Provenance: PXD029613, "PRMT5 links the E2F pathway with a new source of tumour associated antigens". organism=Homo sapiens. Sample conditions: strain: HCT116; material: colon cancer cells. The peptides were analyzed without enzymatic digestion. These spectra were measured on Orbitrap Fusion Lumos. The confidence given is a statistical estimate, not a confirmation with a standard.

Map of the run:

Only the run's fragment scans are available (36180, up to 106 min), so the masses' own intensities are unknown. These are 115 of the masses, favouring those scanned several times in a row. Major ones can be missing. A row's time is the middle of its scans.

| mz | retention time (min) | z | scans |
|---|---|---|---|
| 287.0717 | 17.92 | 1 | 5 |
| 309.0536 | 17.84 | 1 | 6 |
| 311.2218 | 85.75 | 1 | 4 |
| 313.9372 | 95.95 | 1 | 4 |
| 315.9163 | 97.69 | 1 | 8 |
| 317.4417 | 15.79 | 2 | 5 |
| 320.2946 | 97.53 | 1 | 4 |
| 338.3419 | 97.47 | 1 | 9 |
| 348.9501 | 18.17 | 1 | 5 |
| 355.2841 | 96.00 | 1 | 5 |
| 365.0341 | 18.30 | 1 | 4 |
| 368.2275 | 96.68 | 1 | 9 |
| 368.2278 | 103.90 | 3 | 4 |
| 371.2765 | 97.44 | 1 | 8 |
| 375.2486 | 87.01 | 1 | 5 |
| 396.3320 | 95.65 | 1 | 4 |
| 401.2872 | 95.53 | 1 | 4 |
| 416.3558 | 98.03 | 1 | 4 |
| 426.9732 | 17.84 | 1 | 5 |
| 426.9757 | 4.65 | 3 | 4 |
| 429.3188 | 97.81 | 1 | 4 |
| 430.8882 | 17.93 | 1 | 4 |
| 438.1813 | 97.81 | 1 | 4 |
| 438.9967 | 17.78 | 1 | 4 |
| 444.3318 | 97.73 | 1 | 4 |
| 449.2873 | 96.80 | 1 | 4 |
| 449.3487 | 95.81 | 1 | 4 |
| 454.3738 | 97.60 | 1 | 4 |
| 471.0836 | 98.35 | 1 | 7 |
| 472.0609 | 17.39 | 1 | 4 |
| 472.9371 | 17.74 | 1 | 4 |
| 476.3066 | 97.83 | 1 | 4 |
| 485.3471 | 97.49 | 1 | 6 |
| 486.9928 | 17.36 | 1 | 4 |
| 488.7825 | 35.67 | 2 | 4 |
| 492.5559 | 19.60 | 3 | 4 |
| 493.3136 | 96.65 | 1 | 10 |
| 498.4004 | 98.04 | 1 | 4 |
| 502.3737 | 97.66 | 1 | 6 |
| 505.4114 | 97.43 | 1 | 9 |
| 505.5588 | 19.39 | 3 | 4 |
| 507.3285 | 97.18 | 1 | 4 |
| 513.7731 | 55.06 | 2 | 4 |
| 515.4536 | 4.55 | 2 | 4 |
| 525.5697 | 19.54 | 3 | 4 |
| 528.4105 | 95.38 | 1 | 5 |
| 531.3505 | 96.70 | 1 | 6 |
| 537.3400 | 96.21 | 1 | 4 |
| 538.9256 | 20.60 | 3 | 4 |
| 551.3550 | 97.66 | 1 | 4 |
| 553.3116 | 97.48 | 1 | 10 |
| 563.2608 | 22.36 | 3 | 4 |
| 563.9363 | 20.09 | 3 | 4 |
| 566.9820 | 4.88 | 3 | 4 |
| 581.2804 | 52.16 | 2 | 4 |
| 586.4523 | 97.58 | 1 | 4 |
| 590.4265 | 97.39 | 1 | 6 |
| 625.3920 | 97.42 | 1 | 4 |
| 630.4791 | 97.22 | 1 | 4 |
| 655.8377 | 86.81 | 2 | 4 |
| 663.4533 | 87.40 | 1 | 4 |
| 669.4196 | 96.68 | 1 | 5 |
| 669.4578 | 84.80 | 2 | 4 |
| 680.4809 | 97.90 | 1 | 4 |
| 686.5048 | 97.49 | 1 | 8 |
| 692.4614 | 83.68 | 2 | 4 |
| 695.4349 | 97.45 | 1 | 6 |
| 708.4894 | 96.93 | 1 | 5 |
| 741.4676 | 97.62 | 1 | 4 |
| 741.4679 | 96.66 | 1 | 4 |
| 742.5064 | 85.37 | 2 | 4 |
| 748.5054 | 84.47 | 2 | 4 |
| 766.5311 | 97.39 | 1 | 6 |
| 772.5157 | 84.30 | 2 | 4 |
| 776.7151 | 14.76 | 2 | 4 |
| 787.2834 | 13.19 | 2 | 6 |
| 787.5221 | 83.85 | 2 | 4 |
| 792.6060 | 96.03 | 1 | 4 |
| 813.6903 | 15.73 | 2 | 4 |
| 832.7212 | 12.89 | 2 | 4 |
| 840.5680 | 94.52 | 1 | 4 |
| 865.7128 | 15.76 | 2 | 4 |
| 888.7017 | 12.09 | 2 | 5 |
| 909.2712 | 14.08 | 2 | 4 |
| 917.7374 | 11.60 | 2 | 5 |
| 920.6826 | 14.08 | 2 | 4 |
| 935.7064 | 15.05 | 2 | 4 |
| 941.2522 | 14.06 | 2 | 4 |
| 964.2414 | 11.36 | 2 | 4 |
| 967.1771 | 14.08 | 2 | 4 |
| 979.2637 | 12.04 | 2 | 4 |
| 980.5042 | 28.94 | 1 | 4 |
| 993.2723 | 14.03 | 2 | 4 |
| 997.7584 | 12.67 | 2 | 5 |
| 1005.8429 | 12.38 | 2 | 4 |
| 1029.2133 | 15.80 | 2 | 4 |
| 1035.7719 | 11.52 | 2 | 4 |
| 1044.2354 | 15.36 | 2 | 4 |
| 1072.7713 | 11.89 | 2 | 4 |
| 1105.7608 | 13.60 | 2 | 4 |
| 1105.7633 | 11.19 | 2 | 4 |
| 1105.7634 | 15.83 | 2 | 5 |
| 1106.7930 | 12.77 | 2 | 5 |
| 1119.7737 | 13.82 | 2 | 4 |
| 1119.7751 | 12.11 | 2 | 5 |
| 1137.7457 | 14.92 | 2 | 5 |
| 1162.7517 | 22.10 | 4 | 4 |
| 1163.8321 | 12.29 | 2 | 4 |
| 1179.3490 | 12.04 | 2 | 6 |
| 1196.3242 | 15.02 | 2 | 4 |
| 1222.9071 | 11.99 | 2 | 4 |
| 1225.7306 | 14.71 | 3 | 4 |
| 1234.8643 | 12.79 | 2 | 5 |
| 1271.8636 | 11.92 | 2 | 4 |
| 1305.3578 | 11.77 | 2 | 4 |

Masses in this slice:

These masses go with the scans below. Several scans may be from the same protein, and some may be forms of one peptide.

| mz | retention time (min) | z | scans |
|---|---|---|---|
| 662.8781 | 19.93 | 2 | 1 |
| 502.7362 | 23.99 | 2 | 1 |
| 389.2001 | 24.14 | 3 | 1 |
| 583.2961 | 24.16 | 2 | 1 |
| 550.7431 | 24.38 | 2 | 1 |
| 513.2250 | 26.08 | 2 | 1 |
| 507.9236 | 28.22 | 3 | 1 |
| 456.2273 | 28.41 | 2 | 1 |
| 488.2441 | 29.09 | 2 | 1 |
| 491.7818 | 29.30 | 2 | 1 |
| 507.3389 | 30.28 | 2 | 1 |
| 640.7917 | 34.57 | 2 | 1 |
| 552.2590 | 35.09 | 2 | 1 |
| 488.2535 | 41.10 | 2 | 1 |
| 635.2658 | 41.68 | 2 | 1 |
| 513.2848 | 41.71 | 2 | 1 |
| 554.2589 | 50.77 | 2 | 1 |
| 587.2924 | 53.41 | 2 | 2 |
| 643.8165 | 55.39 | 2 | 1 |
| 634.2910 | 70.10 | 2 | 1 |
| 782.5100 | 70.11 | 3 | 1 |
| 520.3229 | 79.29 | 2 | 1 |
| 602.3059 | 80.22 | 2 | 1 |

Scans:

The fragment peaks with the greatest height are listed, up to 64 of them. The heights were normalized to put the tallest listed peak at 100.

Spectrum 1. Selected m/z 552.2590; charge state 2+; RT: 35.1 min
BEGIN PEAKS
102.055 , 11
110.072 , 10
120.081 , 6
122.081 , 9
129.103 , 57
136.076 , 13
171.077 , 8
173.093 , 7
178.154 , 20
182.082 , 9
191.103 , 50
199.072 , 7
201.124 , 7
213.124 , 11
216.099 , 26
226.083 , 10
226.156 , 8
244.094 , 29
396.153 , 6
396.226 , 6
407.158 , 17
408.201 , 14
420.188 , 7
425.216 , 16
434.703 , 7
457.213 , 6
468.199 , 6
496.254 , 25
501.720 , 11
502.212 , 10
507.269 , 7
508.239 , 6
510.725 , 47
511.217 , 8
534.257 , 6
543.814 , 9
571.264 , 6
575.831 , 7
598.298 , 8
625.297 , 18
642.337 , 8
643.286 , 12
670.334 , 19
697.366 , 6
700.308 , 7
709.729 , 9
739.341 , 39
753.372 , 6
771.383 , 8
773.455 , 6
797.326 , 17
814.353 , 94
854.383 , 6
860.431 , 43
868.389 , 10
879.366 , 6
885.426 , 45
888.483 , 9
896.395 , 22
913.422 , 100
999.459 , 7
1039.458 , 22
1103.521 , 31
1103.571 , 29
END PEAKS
Assigned peaks: 191.103 is y2 +TA, 598.298 is y6, 697.366 is y7 +V, 860.431 is y8 +Y, 244.094 is b2 +NE, 407.158 is b3 +Y, 643.286 is b5 +VH, 700.308 is b6 +G, 814.353 is b7 +N, 913.422 is b8 +V, 457.213 is b8^2, 173.093 is y2-H2O, 226.083 is b2-H2O, 797.326 is b7-NH3, 896.395 is b8-NH3, 216.099 is a2, 885.426 is a8, 1103.521 is p, 201.124 is int VT, 408.201 is int VHGN, 102.055 is immonium E, 110.072 is immonium H, 136.076 is immonium Y
Proposed sequence: NEYVHGNVTA, confident, 99%

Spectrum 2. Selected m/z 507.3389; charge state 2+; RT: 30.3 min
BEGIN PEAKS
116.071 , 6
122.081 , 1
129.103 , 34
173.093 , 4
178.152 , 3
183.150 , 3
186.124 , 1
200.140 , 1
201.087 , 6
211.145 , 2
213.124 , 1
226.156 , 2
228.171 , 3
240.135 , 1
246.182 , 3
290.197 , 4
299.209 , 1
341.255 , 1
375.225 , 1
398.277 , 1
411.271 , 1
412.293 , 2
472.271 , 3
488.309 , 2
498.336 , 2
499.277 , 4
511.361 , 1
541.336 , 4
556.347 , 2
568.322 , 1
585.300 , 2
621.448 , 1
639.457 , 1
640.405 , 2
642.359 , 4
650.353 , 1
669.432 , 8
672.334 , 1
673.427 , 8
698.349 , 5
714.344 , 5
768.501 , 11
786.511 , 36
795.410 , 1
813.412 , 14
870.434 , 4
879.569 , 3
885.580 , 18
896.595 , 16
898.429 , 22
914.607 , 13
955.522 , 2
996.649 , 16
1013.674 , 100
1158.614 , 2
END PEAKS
Assigned peaks: 246.182 is y2 +KV, 375.225 is y3 +E, 488.309 is y4 +I, 673.427 is y6 +GK, 786.511 is y7 +L, 885.580 is y8 +V, 228.171 is b2 +KV, 341.255 is b3 +L, 398.277 is b4 +G, 639.457 is b6 +KI, 768.501 is b7 +E, 896.595 is b8 +K, 211.145 is b2-NH3, 621.448 is b6-H2O, 879.569 is b8-NH3, 498.336 is p-H2O^2, 1013.674 is p, 299.209 is int LGK, 412.293 is int LGKI
Proposed sequence: KVLGKIEKV, confident, 99%

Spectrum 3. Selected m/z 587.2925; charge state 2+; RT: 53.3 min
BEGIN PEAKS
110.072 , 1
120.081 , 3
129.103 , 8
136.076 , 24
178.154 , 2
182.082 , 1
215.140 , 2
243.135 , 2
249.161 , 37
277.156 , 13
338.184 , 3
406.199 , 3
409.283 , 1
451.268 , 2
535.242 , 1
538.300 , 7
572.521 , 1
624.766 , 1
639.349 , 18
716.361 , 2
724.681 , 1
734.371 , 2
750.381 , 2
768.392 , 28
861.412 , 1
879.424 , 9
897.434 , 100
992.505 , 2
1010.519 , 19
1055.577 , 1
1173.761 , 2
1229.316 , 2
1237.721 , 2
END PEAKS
Assigned peaks: 182.082 is y1 +Y, 338.184 is y2 +R, 451.268 is y3 +I, 538.300 is y4 +S, 639.349 is y5 +T, 768.392 is y6 +E, 897.434 is y7 +E, 1010.519 is y8 +L, 277.156 is b2 +YL, 406.199 is b3 +E, 535.242 is b4 +E, 992.505 is b8, 750.381 is y6-H2O, 879.424 is y7-H2O, 249.161 is a2, 215.140 is int LE-CO, 243.135 is int LE, 136.076 is immonium Y
Proposed sequence: YLEETSIRY, confident, 99%

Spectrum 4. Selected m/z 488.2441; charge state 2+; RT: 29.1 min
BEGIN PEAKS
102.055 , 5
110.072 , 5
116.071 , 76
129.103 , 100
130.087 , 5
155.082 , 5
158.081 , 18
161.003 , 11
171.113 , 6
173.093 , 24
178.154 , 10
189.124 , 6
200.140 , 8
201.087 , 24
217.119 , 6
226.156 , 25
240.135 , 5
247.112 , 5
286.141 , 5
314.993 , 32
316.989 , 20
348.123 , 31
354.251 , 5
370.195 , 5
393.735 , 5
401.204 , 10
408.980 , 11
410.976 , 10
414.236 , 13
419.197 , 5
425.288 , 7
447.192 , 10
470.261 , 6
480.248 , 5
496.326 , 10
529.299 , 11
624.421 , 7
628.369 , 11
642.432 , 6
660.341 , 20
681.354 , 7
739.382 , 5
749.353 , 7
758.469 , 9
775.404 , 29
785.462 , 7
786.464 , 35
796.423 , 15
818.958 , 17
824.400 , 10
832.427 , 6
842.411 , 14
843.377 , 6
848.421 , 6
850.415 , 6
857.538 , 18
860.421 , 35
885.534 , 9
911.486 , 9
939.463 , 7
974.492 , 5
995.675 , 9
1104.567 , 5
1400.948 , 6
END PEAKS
Assigned peaks: 116.071 is y1 +P, 217.119 is y2 +T, 401.204 is y4 +PS, 529.299 is y5 +K, 628.369 is y6 +V, 775.404 is y7 +M(ox), 201.087 is b2 +AE, 348.123 is b3 +M(ox), 447.192 is b4 +V, 860.421 is b8, 286.141 is y3-H2O, 796.423 is b8-CH4SO, 842.411 is b8-H2O, 173.093 is a2, 419.197 is a4, 832.427 is a8, 414.236 is int KPST, 102.055 is immonium E
Proposed sequence: AEM(ox)VKPSTP, confident, 99%

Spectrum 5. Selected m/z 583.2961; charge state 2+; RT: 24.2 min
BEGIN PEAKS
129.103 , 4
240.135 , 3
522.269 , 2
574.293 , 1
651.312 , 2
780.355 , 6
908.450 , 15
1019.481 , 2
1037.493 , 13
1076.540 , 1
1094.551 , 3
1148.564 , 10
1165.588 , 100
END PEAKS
Assigned peaks: 522.269 is y4, 651.312 is y5 +E, 780.355 is y6 +E, 908.450 is y7 +K, 1037.493 is y8 +E, 1076.540 is b8, 1019.481 is y8-H2O, 240.135 is b2-H2O, 574.293 is p-H2O^2, 1165.588 is p
Proposed sequence: KEKEEFREA, confident, 99%

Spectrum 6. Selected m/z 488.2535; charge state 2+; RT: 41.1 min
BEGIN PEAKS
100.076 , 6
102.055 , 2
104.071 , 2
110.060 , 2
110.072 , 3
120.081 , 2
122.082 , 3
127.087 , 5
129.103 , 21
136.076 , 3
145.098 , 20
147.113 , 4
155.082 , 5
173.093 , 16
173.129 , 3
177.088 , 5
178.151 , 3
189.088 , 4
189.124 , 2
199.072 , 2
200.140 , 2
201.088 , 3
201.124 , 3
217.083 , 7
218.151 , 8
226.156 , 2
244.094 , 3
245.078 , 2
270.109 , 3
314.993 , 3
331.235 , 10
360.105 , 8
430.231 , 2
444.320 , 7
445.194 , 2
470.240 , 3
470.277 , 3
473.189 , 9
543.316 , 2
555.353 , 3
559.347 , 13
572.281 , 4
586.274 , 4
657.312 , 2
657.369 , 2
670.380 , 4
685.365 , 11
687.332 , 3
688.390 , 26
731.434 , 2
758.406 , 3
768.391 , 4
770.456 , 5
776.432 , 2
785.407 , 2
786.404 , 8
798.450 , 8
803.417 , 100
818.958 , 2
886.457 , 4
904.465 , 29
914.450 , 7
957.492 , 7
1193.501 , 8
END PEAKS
Assigned peaks: 147.113 is y1 +K, 218.151 is y2 +A, 331.235 is y3 +L, 444.320 is y4 +I, 559.347 is y5 +D, 688.390 is y6 +E, 803.417 is y7 +D, 904.465 is y8 +T, 173.093 is b2 +AT, 129.103 is y1-H2O, 200.140 is y2-H2O, 201.124 is y2-NH3, 670.380 is y6-H2O, 785.407 is y7-H2O, 886.457 is y8-H2O, 155.082 is b2-H2O, 270.109 is b3-H2O, 145.098 is a2, 189.088 is int TD-CO, 199.072 is int TD-H2O, 217.083 is int TD, 245.078 is int DE, 360.105 is int DED, 473.189 is int DEDI, 102.055 is immonium E
Proposed sequence: ATDEDILAK, confident, 99%

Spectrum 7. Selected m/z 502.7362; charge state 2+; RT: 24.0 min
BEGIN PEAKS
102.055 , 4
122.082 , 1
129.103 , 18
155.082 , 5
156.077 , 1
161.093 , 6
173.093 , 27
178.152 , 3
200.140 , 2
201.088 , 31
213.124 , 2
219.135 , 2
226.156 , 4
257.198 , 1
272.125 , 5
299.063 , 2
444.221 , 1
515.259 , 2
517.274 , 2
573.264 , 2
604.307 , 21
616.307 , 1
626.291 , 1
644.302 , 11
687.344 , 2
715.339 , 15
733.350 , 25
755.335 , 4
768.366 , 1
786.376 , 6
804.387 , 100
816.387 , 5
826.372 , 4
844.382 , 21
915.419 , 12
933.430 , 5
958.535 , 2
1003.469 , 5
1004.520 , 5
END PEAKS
Assigned peaks: 161.093 is y2 +AA, 517.274 is y5 +RAE, 604.307 is y6 +S, 733.350 is y7 +E, 804.387 is y8 +A, 933.430 is y9 +E, 201.088 is b2 +AE, 272.125 is b3 +A, 644.302 is b6 +ESR, 715.339 is b7 +A, 844.382 is b8 +E, 915.419 is b9 +A, 786.376 is y8-H2O, 626.291 is b6-H2O, 826.372 is b8-H2O, 173.093 is a2, 616.307 is a6, 687.344 is a7, 816.387 is a8, 444.221 is int AESR, 102.055 is immonium E
Proposed sequence: AEAESRAEAA, confident, 99%

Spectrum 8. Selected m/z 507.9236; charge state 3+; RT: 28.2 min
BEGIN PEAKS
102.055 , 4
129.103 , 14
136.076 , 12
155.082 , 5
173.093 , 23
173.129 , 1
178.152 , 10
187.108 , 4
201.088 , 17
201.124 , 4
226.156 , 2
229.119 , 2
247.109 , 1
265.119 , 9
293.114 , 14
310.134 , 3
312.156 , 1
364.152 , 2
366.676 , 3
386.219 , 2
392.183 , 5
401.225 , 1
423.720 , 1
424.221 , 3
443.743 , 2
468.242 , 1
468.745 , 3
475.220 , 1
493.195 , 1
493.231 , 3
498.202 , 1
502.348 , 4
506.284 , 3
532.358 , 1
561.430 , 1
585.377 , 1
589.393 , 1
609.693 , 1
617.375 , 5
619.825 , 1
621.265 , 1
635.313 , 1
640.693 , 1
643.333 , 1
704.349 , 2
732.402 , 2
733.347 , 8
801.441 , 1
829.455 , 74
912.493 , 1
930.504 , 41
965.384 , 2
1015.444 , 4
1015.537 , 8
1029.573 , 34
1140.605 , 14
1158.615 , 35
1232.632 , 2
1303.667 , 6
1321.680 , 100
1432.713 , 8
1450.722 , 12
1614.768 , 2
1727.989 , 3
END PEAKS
Assigned peaks: 502.348 is y4, 617.375 is y5 +D, 732.402 is y6 +D, 829.455 is y7 +P, 930.504 is y8 +T, 1029.573 is y9 +V, 1158.615 is y10 +E, 1321.680 is y11 +Y, 1450.722 is y12 +E, 201.088 is b2 +AE, 364.152 is b3 +Y, 493.195 is b4 +E, 1432.713 is b12, 201.124 is y2-NH3, 912.493 is y8-H2O, 506.284 is y9-H2O^2, 1140.605 is y10-H2O, 1303.667 is y11-H2O, 173.093 is a2, 229.119 is int EV, 265.119 is int EY-CO, 293.114 is int EY, 392.183 is int YEV, 493.231 is int YEVT, 102.055 is immonium E, 136.076 is immonium Y
Proposed sequence: AEYEVTPDDKRKA, confident, 99%

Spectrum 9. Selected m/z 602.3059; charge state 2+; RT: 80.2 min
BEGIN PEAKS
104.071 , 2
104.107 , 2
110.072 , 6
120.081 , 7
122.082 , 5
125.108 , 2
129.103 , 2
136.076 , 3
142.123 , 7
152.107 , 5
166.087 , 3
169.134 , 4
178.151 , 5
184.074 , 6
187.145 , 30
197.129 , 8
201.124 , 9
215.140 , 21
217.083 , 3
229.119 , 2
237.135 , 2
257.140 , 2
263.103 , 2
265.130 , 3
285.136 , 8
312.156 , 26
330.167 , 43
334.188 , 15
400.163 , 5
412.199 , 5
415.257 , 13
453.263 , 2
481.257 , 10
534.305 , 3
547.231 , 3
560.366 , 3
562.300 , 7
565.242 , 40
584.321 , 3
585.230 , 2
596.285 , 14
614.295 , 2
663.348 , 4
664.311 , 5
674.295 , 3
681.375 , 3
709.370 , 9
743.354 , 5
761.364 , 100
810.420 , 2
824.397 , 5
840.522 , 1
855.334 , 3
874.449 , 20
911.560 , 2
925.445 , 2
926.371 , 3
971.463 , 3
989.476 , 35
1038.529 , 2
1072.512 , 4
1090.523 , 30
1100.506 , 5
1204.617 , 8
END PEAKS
Assigned peaks: 166.087 is y1 +F, 565.242 is y4 +HFD, 664.311 is y5 +V, 761.364 is y6 +P, 874.449 is y7 +I, 989.476 is y8 +D, 1090.523 is y9 +T, 215.140 is b2 +LT, 330.167 is b3 +D, 1038.529 is b9, 263.103 is y2-H2O, 547.231 is y4-H2O, 743.354 is y6-H2O, 971.463 is y8-H2O, 1072.512 is y9-H2O, 197.129 is b2-H2O, 312.156 is b3-H2O, 187.145 is a2, 201.124 is int DI-CO, 217.083 is int TD, 229.119 is int DI, 237.135 is int VH, 257.140 is int HF-CO, 285.136 is int HF, 334.188 is int PVH, 400.163 is int HFD, 481.257 is int PVHF, 596.285 is int PVHFD, 110.072 is immonium H, 120.081 is immonium F
Proposed sequence: LTDIPVHFDF, confident, 99%

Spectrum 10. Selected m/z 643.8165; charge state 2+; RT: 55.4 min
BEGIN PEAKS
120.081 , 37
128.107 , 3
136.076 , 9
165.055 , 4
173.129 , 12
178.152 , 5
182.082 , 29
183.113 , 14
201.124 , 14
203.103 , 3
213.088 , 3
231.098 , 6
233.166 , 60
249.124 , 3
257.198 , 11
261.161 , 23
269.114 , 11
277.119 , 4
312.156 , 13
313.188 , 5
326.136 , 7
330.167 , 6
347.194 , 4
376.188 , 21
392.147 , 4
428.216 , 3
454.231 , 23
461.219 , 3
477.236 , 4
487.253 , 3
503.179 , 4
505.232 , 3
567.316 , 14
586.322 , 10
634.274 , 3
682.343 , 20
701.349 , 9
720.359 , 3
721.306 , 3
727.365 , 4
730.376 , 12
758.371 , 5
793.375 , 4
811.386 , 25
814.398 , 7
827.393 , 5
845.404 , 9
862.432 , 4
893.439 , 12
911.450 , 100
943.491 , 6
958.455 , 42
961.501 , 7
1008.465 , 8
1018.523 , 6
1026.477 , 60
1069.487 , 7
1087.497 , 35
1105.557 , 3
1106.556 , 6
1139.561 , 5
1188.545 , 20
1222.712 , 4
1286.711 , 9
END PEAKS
Assigned peaks: 182.082 is y1 +Y, 269.114 is y2 +S, 326.136 is y3 +G, 727.365 is y7, 814.398 is y8 +S, 911.450 is y9 +P, 1026.477 is y10 +D, 1139.561 is y11 +L, 261.161 is b2 +FL, 376.188 is b3 +D, 862.432 is b8, 961.501 is b9 +V, 1018.523 is b10 +G, 1105.557 is b11 +S, 893.439 is y9-H2O, 1008.465 is y10-H2O, 505.232 is y10-NH3^2, 758.371 is b7-NH3, 845.404 is b8-NH3, 943.491 is b9-H2O, 233.166 is a2, 213.088 is int DP, 313.188 is int PSK, 428.216 is int DPSK, 487.253 is int PSKSS, 586.322 is int PSKSSV, 120.081 is immonium F, 136.076 is immonium Y
Proposed sequence: FLDPSKSSVGSY, confident, 99%
Further peaks fit a co-eluting peptide: VTEFEDIKSGY, 2+, precursor 644.31. Ions: 201.124 is b2, 330.167 is b3, 454.231 is y4, 477.236 is b4, 567.316 is y5, 682.343 is y6, 721.306 is b6, 811.386 is y7, 958.455 is y8, 1087.497 is y9, 1188.545 is y10

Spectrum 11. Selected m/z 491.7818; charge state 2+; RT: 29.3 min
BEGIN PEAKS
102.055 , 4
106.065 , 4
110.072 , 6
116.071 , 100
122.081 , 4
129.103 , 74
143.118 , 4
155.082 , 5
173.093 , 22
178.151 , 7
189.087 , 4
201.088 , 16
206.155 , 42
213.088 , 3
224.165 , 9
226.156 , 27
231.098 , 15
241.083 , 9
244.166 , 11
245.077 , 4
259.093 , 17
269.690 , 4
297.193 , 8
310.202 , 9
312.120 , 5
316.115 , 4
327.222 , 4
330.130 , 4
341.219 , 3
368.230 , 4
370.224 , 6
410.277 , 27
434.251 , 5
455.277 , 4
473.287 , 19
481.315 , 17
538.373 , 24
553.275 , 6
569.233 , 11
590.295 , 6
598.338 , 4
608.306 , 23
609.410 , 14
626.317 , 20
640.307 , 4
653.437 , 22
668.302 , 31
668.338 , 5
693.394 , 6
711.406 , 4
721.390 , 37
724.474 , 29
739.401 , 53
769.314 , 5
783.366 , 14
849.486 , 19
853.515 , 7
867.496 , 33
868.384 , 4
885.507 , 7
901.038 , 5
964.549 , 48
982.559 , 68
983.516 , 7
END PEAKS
Assigned peaks: 116.071 is y1 +P, 244.166 is y2 +K, 653.437 is y6, 327.222 is y6^2, 724.474 is y7 +A, 853.515 is y8 +E, 259.093 is b2 +EE, 330.130 is b3 +A, 626.317 is b6 +PKA, 739.401 is b7 +I, 867.496 is b8 +K, 434.251 is b8^2, 226.156 is y2-H2O, 410.277 is y4-H2O, 241.083 is b2-H2O, 312.120 is b3-H2O, 608.306 is b6-H2O, 721.390 is b7-H2O, 849.486 is b8-H2O, 102.055 is a1, 231.098 is a2, 711.406 is a7, 982.559 is p, 173.093 is int EA-CO, 201.088 is int EA, 297.193 is int APK, 368.230 is int APKA, 538.373 is int PKAIK
Proposed sequence: EEAPKAIKP, confident, 99%

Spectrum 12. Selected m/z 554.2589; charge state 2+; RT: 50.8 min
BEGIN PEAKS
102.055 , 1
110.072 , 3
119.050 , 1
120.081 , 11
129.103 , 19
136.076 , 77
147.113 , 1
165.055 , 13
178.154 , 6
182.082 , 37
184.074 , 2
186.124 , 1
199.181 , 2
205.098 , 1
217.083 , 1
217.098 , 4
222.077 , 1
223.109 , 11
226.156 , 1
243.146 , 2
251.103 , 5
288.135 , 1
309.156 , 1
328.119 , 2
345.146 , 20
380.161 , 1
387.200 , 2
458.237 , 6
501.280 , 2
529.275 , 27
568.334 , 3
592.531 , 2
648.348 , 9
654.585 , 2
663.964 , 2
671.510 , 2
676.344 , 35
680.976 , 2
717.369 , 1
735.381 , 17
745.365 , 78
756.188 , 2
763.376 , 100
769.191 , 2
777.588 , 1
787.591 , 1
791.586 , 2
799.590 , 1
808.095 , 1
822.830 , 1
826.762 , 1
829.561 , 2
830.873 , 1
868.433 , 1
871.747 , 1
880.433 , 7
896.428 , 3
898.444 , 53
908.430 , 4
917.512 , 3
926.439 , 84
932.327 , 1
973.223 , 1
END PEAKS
Assigned peaks: 182.082 is y1 +Y, 345.146 is y2 +Y, 387.200 is b3 +RTE, 458.237 is b4 +A, 529.275 is b5 +A, 676.344 is b6 +F, 763.376 is b7 +S, 926.439 is b8 +Y, 745.365 is b7-H2O, 908.430 is b8-H2O, 501.280 is a5, 648.348 is a6, 735.381 is a7, 898.444 is a8, 223.109 is int SY-CO, 251.103 is int SY, 102.055 is immonium E, 120.081 is immonium F, 136.076 is immonium Y
Proposed sequence: RTEAAFSYY, confident, 99%

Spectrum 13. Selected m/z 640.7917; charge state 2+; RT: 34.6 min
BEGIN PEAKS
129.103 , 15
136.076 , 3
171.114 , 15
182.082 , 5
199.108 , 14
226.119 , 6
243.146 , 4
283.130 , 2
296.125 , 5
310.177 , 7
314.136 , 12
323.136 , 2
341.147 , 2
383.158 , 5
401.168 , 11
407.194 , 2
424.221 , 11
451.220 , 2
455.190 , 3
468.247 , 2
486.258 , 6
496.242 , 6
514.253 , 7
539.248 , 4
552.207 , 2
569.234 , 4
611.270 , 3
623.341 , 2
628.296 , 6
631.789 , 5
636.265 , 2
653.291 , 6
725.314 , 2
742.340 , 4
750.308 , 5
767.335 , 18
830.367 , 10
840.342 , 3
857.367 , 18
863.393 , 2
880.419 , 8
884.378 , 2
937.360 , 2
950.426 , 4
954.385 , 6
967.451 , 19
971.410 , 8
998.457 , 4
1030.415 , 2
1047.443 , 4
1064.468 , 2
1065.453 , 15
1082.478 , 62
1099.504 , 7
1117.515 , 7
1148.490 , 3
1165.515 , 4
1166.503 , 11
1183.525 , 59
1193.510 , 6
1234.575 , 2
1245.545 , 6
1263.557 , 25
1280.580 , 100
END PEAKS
Assigned peaks: 182.082 is y1 +Y, 310.177 is y2 +K, 424.221 is y3 +N, 539.248 is y4 +D, 653.291 is y5 +N, 767.335 is y6 +N, 880.419 is y7 +L, 967.451 is y8 +S, 1082.478 is y9 +D, 1183.525 is y10 +T, 199.108 is b2 +PT, 314.136 is b3 +D, 401.168 is b4 +S, 514.253 is b5 +L, 628.296 is b6 +N, 742.340 is b7 +N, 857.367 is b8 +D, 971.410 is b9 +N, 1099.504 is b10 +K, 407.194 is y3-NH3, 636.265 is y5-NH3, 750.308 is y6-NH3, 863.393 is y7-NH3, 950.426 is y8-NH3, 1064.468 is y9-H2O, 1065.453 is y9-NH3, 1165.515 is y10-H2O, 1166.503 is y10-NH3, 296.125 is b3-H2O, 383.158 is b4-H2O, 496.242 is b5-H2O, 611.270 is b6-NH3, 725.314 is b7-NH3, 840.342 is b8-NH3, 954.385 is b9-NH3, 171.114 is a2, 486.258 is a5, 631.789 is p-H2O^2, 1280.580 is p, 243.146 is int NK, 136.076 is immonium Y
Proposed sequence: PTDSLNNDNKY, confident, 99%

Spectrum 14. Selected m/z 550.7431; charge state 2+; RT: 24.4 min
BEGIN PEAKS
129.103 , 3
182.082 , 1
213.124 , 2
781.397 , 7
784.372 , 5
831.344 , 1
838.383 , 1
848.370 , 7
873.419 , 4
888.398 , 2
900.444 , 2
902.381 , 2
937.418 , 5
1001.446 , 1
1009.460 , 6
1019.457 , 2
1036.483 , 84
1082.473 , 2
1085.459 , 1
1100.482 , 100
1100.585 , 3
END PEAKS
Assigned peaks: 182.082 is y1 +Y, 781.397 is y6, 848.370 is b7, 784.372 is b7-CH4SO, 831.344 is b7-NH3, 902.381 is b8-NH3, 1100.482 is p
Proposed sequence: GM(ox)DRRTDAY, fairly confident, 90%

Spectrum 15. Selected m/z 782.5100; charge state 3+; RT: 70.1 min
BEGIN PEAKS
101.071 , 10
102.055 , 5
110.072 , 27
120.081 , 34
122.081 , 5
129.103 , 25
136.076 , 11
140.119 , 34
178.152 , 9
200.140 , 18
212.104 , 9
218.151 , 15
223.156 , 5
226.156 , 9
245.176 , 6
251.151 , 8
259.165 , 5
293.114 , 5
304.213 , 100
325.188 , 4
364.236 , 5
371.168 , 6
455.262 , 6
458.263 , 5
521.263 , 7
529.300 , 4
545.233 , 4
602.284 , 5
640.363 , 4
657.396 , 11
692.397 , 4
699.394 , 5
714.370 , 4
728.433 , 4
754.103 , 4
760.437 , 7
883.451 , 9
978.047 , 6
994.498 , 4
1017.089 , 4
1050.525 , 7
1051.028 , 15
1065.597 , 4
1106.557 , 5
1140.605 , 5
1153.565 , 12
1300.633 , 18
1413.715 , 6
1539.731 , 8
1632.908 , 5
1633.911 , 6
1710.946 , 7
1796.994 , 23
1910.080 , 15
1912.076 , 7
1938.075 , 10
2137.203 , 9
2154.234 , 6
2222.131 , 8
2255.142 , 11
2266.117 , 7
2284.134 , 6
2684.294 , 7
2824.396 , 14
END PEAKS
Assigned peaks: nothing assigned
Proposed sequence: no confident match

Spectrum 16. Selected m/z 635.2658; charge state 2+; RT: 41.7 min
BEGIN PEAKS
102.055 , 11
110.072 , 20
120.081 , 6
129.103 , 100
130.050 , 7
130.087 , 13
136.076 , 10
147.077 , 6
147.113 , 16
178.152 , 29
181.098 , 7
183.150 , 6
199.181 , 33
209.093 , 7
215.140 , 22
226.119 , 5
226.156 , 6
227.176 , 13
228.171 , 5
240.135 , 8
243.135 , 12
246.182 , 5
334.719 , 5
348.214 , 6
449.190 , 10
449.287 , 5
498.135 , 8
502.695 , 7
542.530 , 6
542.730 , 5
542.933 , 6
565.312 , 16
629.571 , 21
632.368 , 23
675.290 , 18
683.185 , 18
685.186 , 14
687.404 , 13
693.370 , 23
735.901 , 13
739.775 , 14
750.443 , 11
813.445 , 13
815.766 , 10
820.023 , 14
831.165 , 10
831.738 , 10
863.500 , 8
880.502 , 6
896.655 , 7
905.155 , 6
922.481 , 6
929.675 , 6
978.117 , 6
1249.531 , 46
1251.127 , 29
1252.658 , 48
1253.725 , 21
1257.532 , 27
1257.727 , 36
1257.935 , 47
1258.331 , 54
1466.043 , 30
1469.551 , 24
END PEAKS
Assigned peaks: nothing assigned
Proposed sequence: unknown

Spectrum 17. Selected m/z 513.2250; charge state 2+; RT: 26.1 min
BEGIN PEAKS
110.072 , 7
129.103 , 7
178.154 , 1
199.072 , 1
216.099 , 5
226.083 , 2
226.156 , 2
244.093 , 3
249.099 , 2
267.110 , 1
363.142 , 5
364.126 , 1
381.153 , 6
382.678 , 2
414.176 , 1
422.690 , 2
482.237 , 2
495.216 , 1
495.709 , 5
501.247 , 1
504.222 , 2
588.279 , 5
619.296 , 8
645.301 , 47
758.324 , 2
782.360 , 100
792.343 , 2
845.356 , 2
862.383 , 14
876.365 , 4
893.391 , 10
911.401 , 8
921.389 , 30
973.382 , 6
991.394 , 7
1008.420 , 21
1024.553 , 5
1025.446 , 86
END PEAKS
Assigned peaks: 501.247 is y3 +YRY, 588.279 is y4 +S, 645.301 is y5 +G, 782.360 is y6 +H, 911.401 is y7 +E, 244.093 is b2 +NE, 381.153 is b3 +H, 422.690 is b7^2, 382.678 is y6-H2O^2, 893.391 is y7-H2O, 226.083 is b2-H2O, 363.142 is b3-H2O, 364.126 is b3-NH3, 414.176 is b7-NH3^2, 216.099 is a2, 504.222 is p-H2O^2, 1025.446 is p, 249.099 is int EH-H2O, 267.110 is int EH, 110.072 is immonium H
Proposed sequence: NEHGSYRY, confident, 99%

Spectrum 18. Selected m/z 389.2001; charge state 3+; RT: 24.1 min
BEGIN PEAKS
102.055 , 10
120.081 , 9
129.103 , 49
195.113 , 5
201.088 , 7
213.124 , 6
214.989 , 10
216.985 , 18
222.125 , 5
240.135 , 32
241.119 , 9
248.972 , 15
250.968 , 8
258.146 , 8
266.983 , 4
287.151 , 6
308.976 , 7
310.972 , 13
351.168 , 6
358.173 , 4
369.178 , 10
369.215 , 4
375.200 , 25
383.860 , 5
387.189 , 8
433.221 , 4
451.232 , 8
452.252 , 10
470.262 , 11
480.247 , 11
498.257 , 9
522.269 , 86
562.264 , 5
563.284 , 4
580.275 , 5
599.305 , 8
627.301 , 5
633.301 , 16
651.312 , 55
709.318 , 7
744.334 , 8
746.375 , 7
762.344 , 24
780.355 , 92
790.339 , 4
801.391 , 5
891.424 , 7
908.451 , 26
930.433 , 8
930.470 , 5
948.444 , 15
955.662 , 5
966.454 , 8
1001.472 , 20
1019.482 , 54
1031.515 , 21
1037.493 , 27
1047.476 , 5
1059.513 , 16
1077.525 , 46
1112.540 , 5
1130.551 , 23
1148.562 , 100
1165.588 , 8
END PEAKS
Same neutral mass as scan 5, in a different charge state and at about the same time. Recurring here: that scan's y4, y5, y6, y7 and y8.
Assigned peaks: 375.200 is y3 +REA, 522.269 is y4 +F, 651.312 is y5 +E, 780.355 is y6 +E, 908.451 is y7 +K, 1037.493 is y8 +E, 258.146 is b2 +KE, 201.088 is y2-H2O, 358.173 is y3-NH3, 633.301 is y5-H2O, 762.344 is y6-H2O, 891.424 is y7-NH3, 1019.482 is y8-H2O, 240.135 is b2-H2O, 241.119 is b2-NH3, 369.215 is b3-NH3, 498.257 is b4-NH3, 627.301 is b5-NH3, 930.470 is b7-NH3, 1059.513 is b8-NH3, 1165.588 is p, 369.178 is int EKE-H2O, 387.189 is int EKE, 433.221 is int EFR, 562.264 is int EEFR, 102.055 is immonium E, 120.081 is immonium F
Proposed sequence: KEKEEFREA, confident, 99%

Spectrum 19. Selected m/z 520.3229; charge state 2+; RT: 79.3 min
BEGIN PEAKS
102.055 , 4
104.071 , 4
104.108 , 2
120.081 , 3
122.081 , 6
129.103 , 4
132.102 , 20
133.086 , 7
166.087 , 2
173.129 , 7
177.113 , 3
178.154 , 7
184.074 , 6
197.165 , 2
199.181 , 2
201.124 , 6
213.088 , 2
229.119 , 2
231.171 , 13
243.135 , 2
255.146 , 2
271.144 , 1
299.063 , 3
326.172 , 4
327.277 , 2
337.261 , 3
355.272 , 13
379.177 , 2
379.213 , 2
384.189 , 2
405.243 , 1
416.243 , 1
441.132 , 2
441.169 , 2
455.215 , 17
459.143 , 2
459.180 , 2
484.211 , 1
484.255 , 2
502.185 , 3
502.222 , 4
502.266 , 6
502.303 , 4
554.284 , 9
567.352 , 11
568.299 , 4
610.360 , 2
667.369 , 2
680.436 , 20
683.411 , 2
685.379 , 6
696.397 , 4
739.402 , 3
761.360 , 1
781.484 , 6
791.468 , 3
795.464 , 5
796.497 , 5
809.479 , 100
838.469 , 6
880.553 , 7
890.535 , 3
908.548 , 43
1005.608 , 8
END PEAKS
Assigned peaks: 132.102 is y1 +L, 231.171 is y2 +V, 685.379 is y6, 355.272 is b3 +KLL, 567.352 is b5 +PD, 680.436 is b6 +L, 809.479 is b7 +E, 405.243 is b7^2, 908.548 is b8 +V, 667.369 is y6-H2O, 337.261 is b3-H2O, 791.468 is b7-H2O, 890.535 is b8-H2O, 327.277 is a3, 781.484 is a7, 880.553 is a8, 201.124 is int DL-CO, 213.088 is int PD, 229.119 is int DL, 243.135 is int LE, 326.172 is int LPD, 455.215 is int PDLE, 554.284 is int PDLEV, 102.055 is immonium E
Proposed sequence: KLLPDLEVL, confident, 98%

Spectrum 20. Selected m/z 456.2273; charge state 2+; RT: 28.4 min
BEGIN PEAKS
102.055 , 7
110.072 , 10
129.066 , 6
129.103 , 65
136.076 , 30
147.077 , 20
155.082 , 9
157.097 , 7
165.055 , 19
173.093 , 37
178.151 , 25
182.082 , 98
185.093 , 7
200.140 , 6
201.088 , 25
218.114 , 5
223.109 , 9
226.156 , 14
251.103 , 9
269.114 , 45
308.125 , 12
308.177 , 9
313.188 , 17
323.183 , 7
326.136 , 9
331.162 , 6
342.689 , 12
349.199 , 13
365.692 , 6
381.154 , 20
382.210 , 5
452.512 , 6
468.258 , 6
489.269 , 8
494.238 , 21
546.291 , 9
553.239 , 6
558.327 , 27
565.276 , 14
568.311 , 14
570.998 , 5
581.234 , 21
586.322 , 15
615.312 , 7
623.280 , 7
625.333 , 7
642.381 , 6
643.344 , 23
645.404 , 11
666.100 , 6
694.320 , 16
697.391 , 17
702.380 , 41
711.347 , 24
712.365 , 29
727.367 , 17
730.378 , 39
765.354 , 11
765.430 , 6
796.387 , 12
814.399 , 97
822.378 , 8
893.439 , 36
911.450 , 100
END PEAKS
Relative to scan 10, the neutral mass is about 375.18 Da lighter. The peaks in common include scan 10's y1, y2, y3, y7 and y8. Moved by the same mass: that scan's b9 to 586.322 (b6 here), b10 to 643.344 (b7 here), b11 to 730.378 (b8 here).
Assigned peaks: 182.082 is y1 +Y, 269.114 is y2 +S, 326.136 is y3 +G, 727.367 is y7, 814.399 is y8 +S, 185.093 is b2 +PS, 313.188 is b3 +K, 586.322 is b6 +SSV, 643.344 is b7 +G, 730.378 is b8 +S, 365.692 is b8^2, 251.103 is y2-H2O, 308.125 is y3-H2O, 796.387 is y8-H2O, 382.210 is b4-H2O, 568.311 is b6-H2O, 625.333 is b7-H2O, 712.365 is b8-H2O, 157.097 is a2, 558.327 is a6, 702.380 is a8, 911.450 is p, 331.162 is int SSVG, 136.076 is immonium Y
Proposed sequence: PSKSSVGSY, confident, 99%

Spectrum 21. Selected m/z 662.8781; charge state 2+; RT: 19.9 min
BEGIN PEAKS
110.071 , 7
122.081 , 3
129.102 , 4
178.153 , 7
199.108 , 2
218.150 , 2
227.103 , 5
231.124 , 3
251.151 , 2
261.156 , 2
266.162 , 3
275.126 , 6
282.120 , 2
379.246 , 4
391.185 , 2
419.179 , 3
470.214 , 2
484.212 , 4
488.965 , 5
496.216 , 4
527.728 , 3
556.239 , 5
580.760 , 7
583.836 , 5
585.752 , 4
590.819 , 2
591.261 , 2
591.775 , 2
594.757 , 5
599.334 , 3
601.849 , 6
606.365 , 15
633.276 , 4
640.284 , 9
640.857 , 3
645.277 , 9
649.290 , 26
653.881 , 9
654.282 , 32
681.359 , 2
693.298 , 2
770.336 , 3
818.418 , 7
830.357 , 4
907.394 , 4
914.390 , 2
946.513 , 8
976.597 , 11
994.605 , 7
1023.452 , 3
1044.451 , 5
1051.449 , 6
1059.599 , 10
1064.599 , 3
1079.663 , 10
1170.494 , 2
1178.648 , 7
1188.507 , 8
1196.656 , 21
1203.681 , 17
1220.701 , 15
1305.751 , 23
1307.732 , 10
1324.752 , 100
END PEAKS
Assigned peaks: 261.156 is y2 +NK, 681.359 is y5 +KYE, 818.418 is y6 +H, 946.513 is y7 +K, 1059.599 is y8 +I, 1196.656 is y9 +H, 266.162 is b2 +KH, 379.246 is b3 +I, 1064.599 is b8, 1178.648 is b9 +N, 129.102 is y1-H2O, 653.881 is p-H2O^2, 1324.752 is p, 110.071 is immonium H
Proposed sequence: KHIKHKYENK, confident, 99%

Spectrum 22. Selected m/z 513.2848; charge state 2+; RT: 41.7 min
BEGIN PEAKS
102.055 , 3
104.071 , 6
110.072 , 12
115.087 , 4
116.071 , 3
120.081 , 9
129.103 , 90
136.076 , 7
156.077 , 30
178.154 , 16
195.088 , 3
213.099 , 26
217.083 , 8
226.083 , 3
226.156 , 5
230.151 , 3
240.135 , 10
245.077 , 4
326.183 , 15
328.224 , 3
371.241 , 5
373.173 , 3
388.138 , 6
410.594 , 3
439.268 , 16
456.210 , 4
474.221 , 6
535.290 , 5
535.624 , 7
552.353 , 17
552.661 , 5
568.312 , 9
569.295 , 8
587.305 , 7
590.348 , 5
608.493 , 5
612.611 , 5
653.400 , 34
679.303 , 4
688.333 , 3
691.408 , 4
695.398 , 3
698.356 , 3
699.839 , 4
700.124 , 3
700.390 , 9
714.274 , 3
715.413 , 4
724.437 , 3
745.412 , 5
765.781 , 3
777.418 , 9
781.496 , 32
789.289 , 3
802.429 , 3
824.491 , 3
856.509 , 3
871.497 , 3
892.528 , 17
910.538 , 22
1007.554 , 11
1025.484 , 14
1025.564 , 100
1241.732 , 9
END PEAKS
Assigned peaks: 156.077 is y1 +H, 213.099 is y2 +G, 326.183 is y3 +I, 439.268 is y4 +I, 552.353 is y5 +I, 653.400 is y6 +T, 781.496 is y7 +K, 910.538 is y8 +E, 245.077 is b2 +DE, 373.173 is b3 +K, 474.221 is b4 +T, 587.305 is b5 +I, 700.390 is b6 +I, 195.088 is y2-H2O, 892.528 is y8-H2O, 456.210 is b4-H2O, 569.295 is b5-H2O, 217.083 is a2, 1025.564 is p, 328.224 is int TII, 102.055 is immonium E, 110.072 is immonium H
Proposed sequence: DEKTIIIGH, confident, 99%

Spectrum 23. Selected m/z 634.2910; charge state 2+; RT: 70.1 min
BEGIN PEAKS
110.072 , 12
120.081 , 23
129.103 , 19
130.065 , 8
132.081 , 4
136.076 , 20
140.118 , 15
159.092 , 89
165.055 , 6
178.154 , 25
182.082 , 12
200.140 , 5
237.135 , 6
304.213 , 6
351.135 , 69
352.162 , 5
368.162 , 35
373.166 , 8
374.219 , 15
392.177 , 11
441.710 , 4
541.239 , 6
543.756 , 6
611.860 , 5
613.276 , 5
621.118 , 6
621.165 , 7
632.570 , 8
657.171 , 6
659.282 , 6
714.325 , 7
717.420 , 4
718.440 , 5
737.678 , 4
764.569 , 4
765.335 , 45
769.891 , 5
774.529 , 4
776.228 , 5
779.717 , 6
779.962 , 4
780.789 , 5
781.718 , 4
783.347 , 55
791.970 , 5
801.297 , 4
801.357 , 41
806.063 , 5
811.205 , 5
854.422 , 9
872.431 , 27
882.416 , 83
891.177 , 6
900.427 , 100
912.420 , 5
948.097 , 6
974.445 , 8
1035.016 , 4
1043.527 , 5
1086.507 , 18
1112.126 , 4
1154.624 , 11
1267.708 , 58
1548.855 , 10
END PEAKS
Assigned peaks: 182.082 is y1 +Y, 368.162 is y2 +W, 237.135 is b2 +HV, 352.162 is b3 +D, 613.276 is b6 +FGG, 714.325 is b7 +T, 801.357 is b8 +S, 900.427 is b9 +V, 1086.507 is b10 +W, 543.756 is b10^2, 783.347 is b8-H2O, 392.177 is b8-H2O^2, 882.416 is b9-H2O, 441.710 is b9-H2O^2, 872.431 is a9, 110.072 is immonium H, 120.081 is immonium F, 136.076 is immonium Y, 159.092 is immonium W
Proposed sequence: HVDFGGTSVWY, confident, 99%

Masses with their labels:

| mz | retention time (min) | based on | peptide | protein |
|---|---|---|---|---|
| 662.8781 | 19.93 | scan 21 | KHIKHKYENK | UQCR10 |
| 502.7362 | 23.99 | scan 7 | AEAESRAEAA | MVP |
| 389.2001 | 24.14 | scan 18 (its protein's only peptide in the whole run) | KEKEEFREA | MARK2 (rests on one peptide) |
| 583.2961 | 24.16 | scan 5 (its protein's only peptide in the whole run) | KEKEEFREA | MARK2 (rests on one peptide) |
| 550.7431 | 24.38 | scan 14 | GM(ox)DRRTDAY | TSC2 |
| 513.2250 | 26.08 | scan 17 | NEHGSYRY | TSC2 |
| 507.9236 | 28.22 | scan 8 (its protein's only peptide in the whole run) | AEYEVTPDDKRKA | GRK6 (rests on one peptide) |
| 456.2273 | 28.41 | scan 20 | PSKSSVGSY | PLA2G15 |
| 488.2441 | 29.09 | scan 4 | AEM(ox)VKPSTP | SMG9 |
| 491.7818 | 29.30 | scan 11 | EEAPKAIKP | DIDO1 |
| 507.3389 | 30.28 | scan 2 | KVLGKIEKV | LRBA |
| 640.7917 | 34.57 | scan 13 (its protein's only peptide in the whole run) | PTDSLNNDNKY | USP22 (rests on one peptide) |
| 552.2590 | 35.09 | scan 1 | NEYVHGNVTA | VRK3 |
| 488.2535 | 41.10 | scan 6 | ATDEDILAK | LRBA |
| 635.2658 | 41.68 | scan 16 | not assigned | - |
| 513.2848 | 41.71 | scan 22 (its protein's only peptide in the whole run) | DEKTIIIGH | RBBP9 (rests on one peptide) |
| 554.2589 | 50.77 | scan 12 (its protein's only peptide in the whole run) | RTEAAFSYY | SEC24B (rests on one peptide) |
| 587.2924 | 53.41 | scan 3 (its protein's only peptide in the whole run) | YLEETSIRY | DEDD (rests on one peptide) |
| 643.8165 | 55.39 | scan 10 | FLDPSKSSVGSY | PLA2G15 |
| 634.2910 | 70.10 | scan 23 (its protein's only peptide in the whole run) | HVDFGGTSVWY | KDM2A (rests on one peptide) |
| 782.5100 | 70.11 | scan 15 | not assigned | - |
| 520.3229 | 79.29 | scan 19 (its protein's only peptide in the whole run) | KLLPDLEVL | EVPL (rests on one peptide) |
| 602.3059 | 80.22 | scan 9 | LTDIPVHFDF | ENTPD4 |

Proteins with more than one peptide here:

- Scans 2 and 6: 2 peptides of Lipopolysaccharide-responsive and beige-like anchor protein (LRBA, P50851). These scans cover residues 136-144 and 2027-2035 of its 2863 residues.
- Scans 10 and 20: 2 peptides of Lysosomal phospholipase A and acyltransferase (PLA2G15, Q8NCC3). These scans cover residues 126-137 of its 412 residues.
- Scans 14 and 17: 2 peptides of Tuberin (TSC2, P49815). These scans cover residues 1325-1333 and 1564-1571 of its 1807 residues.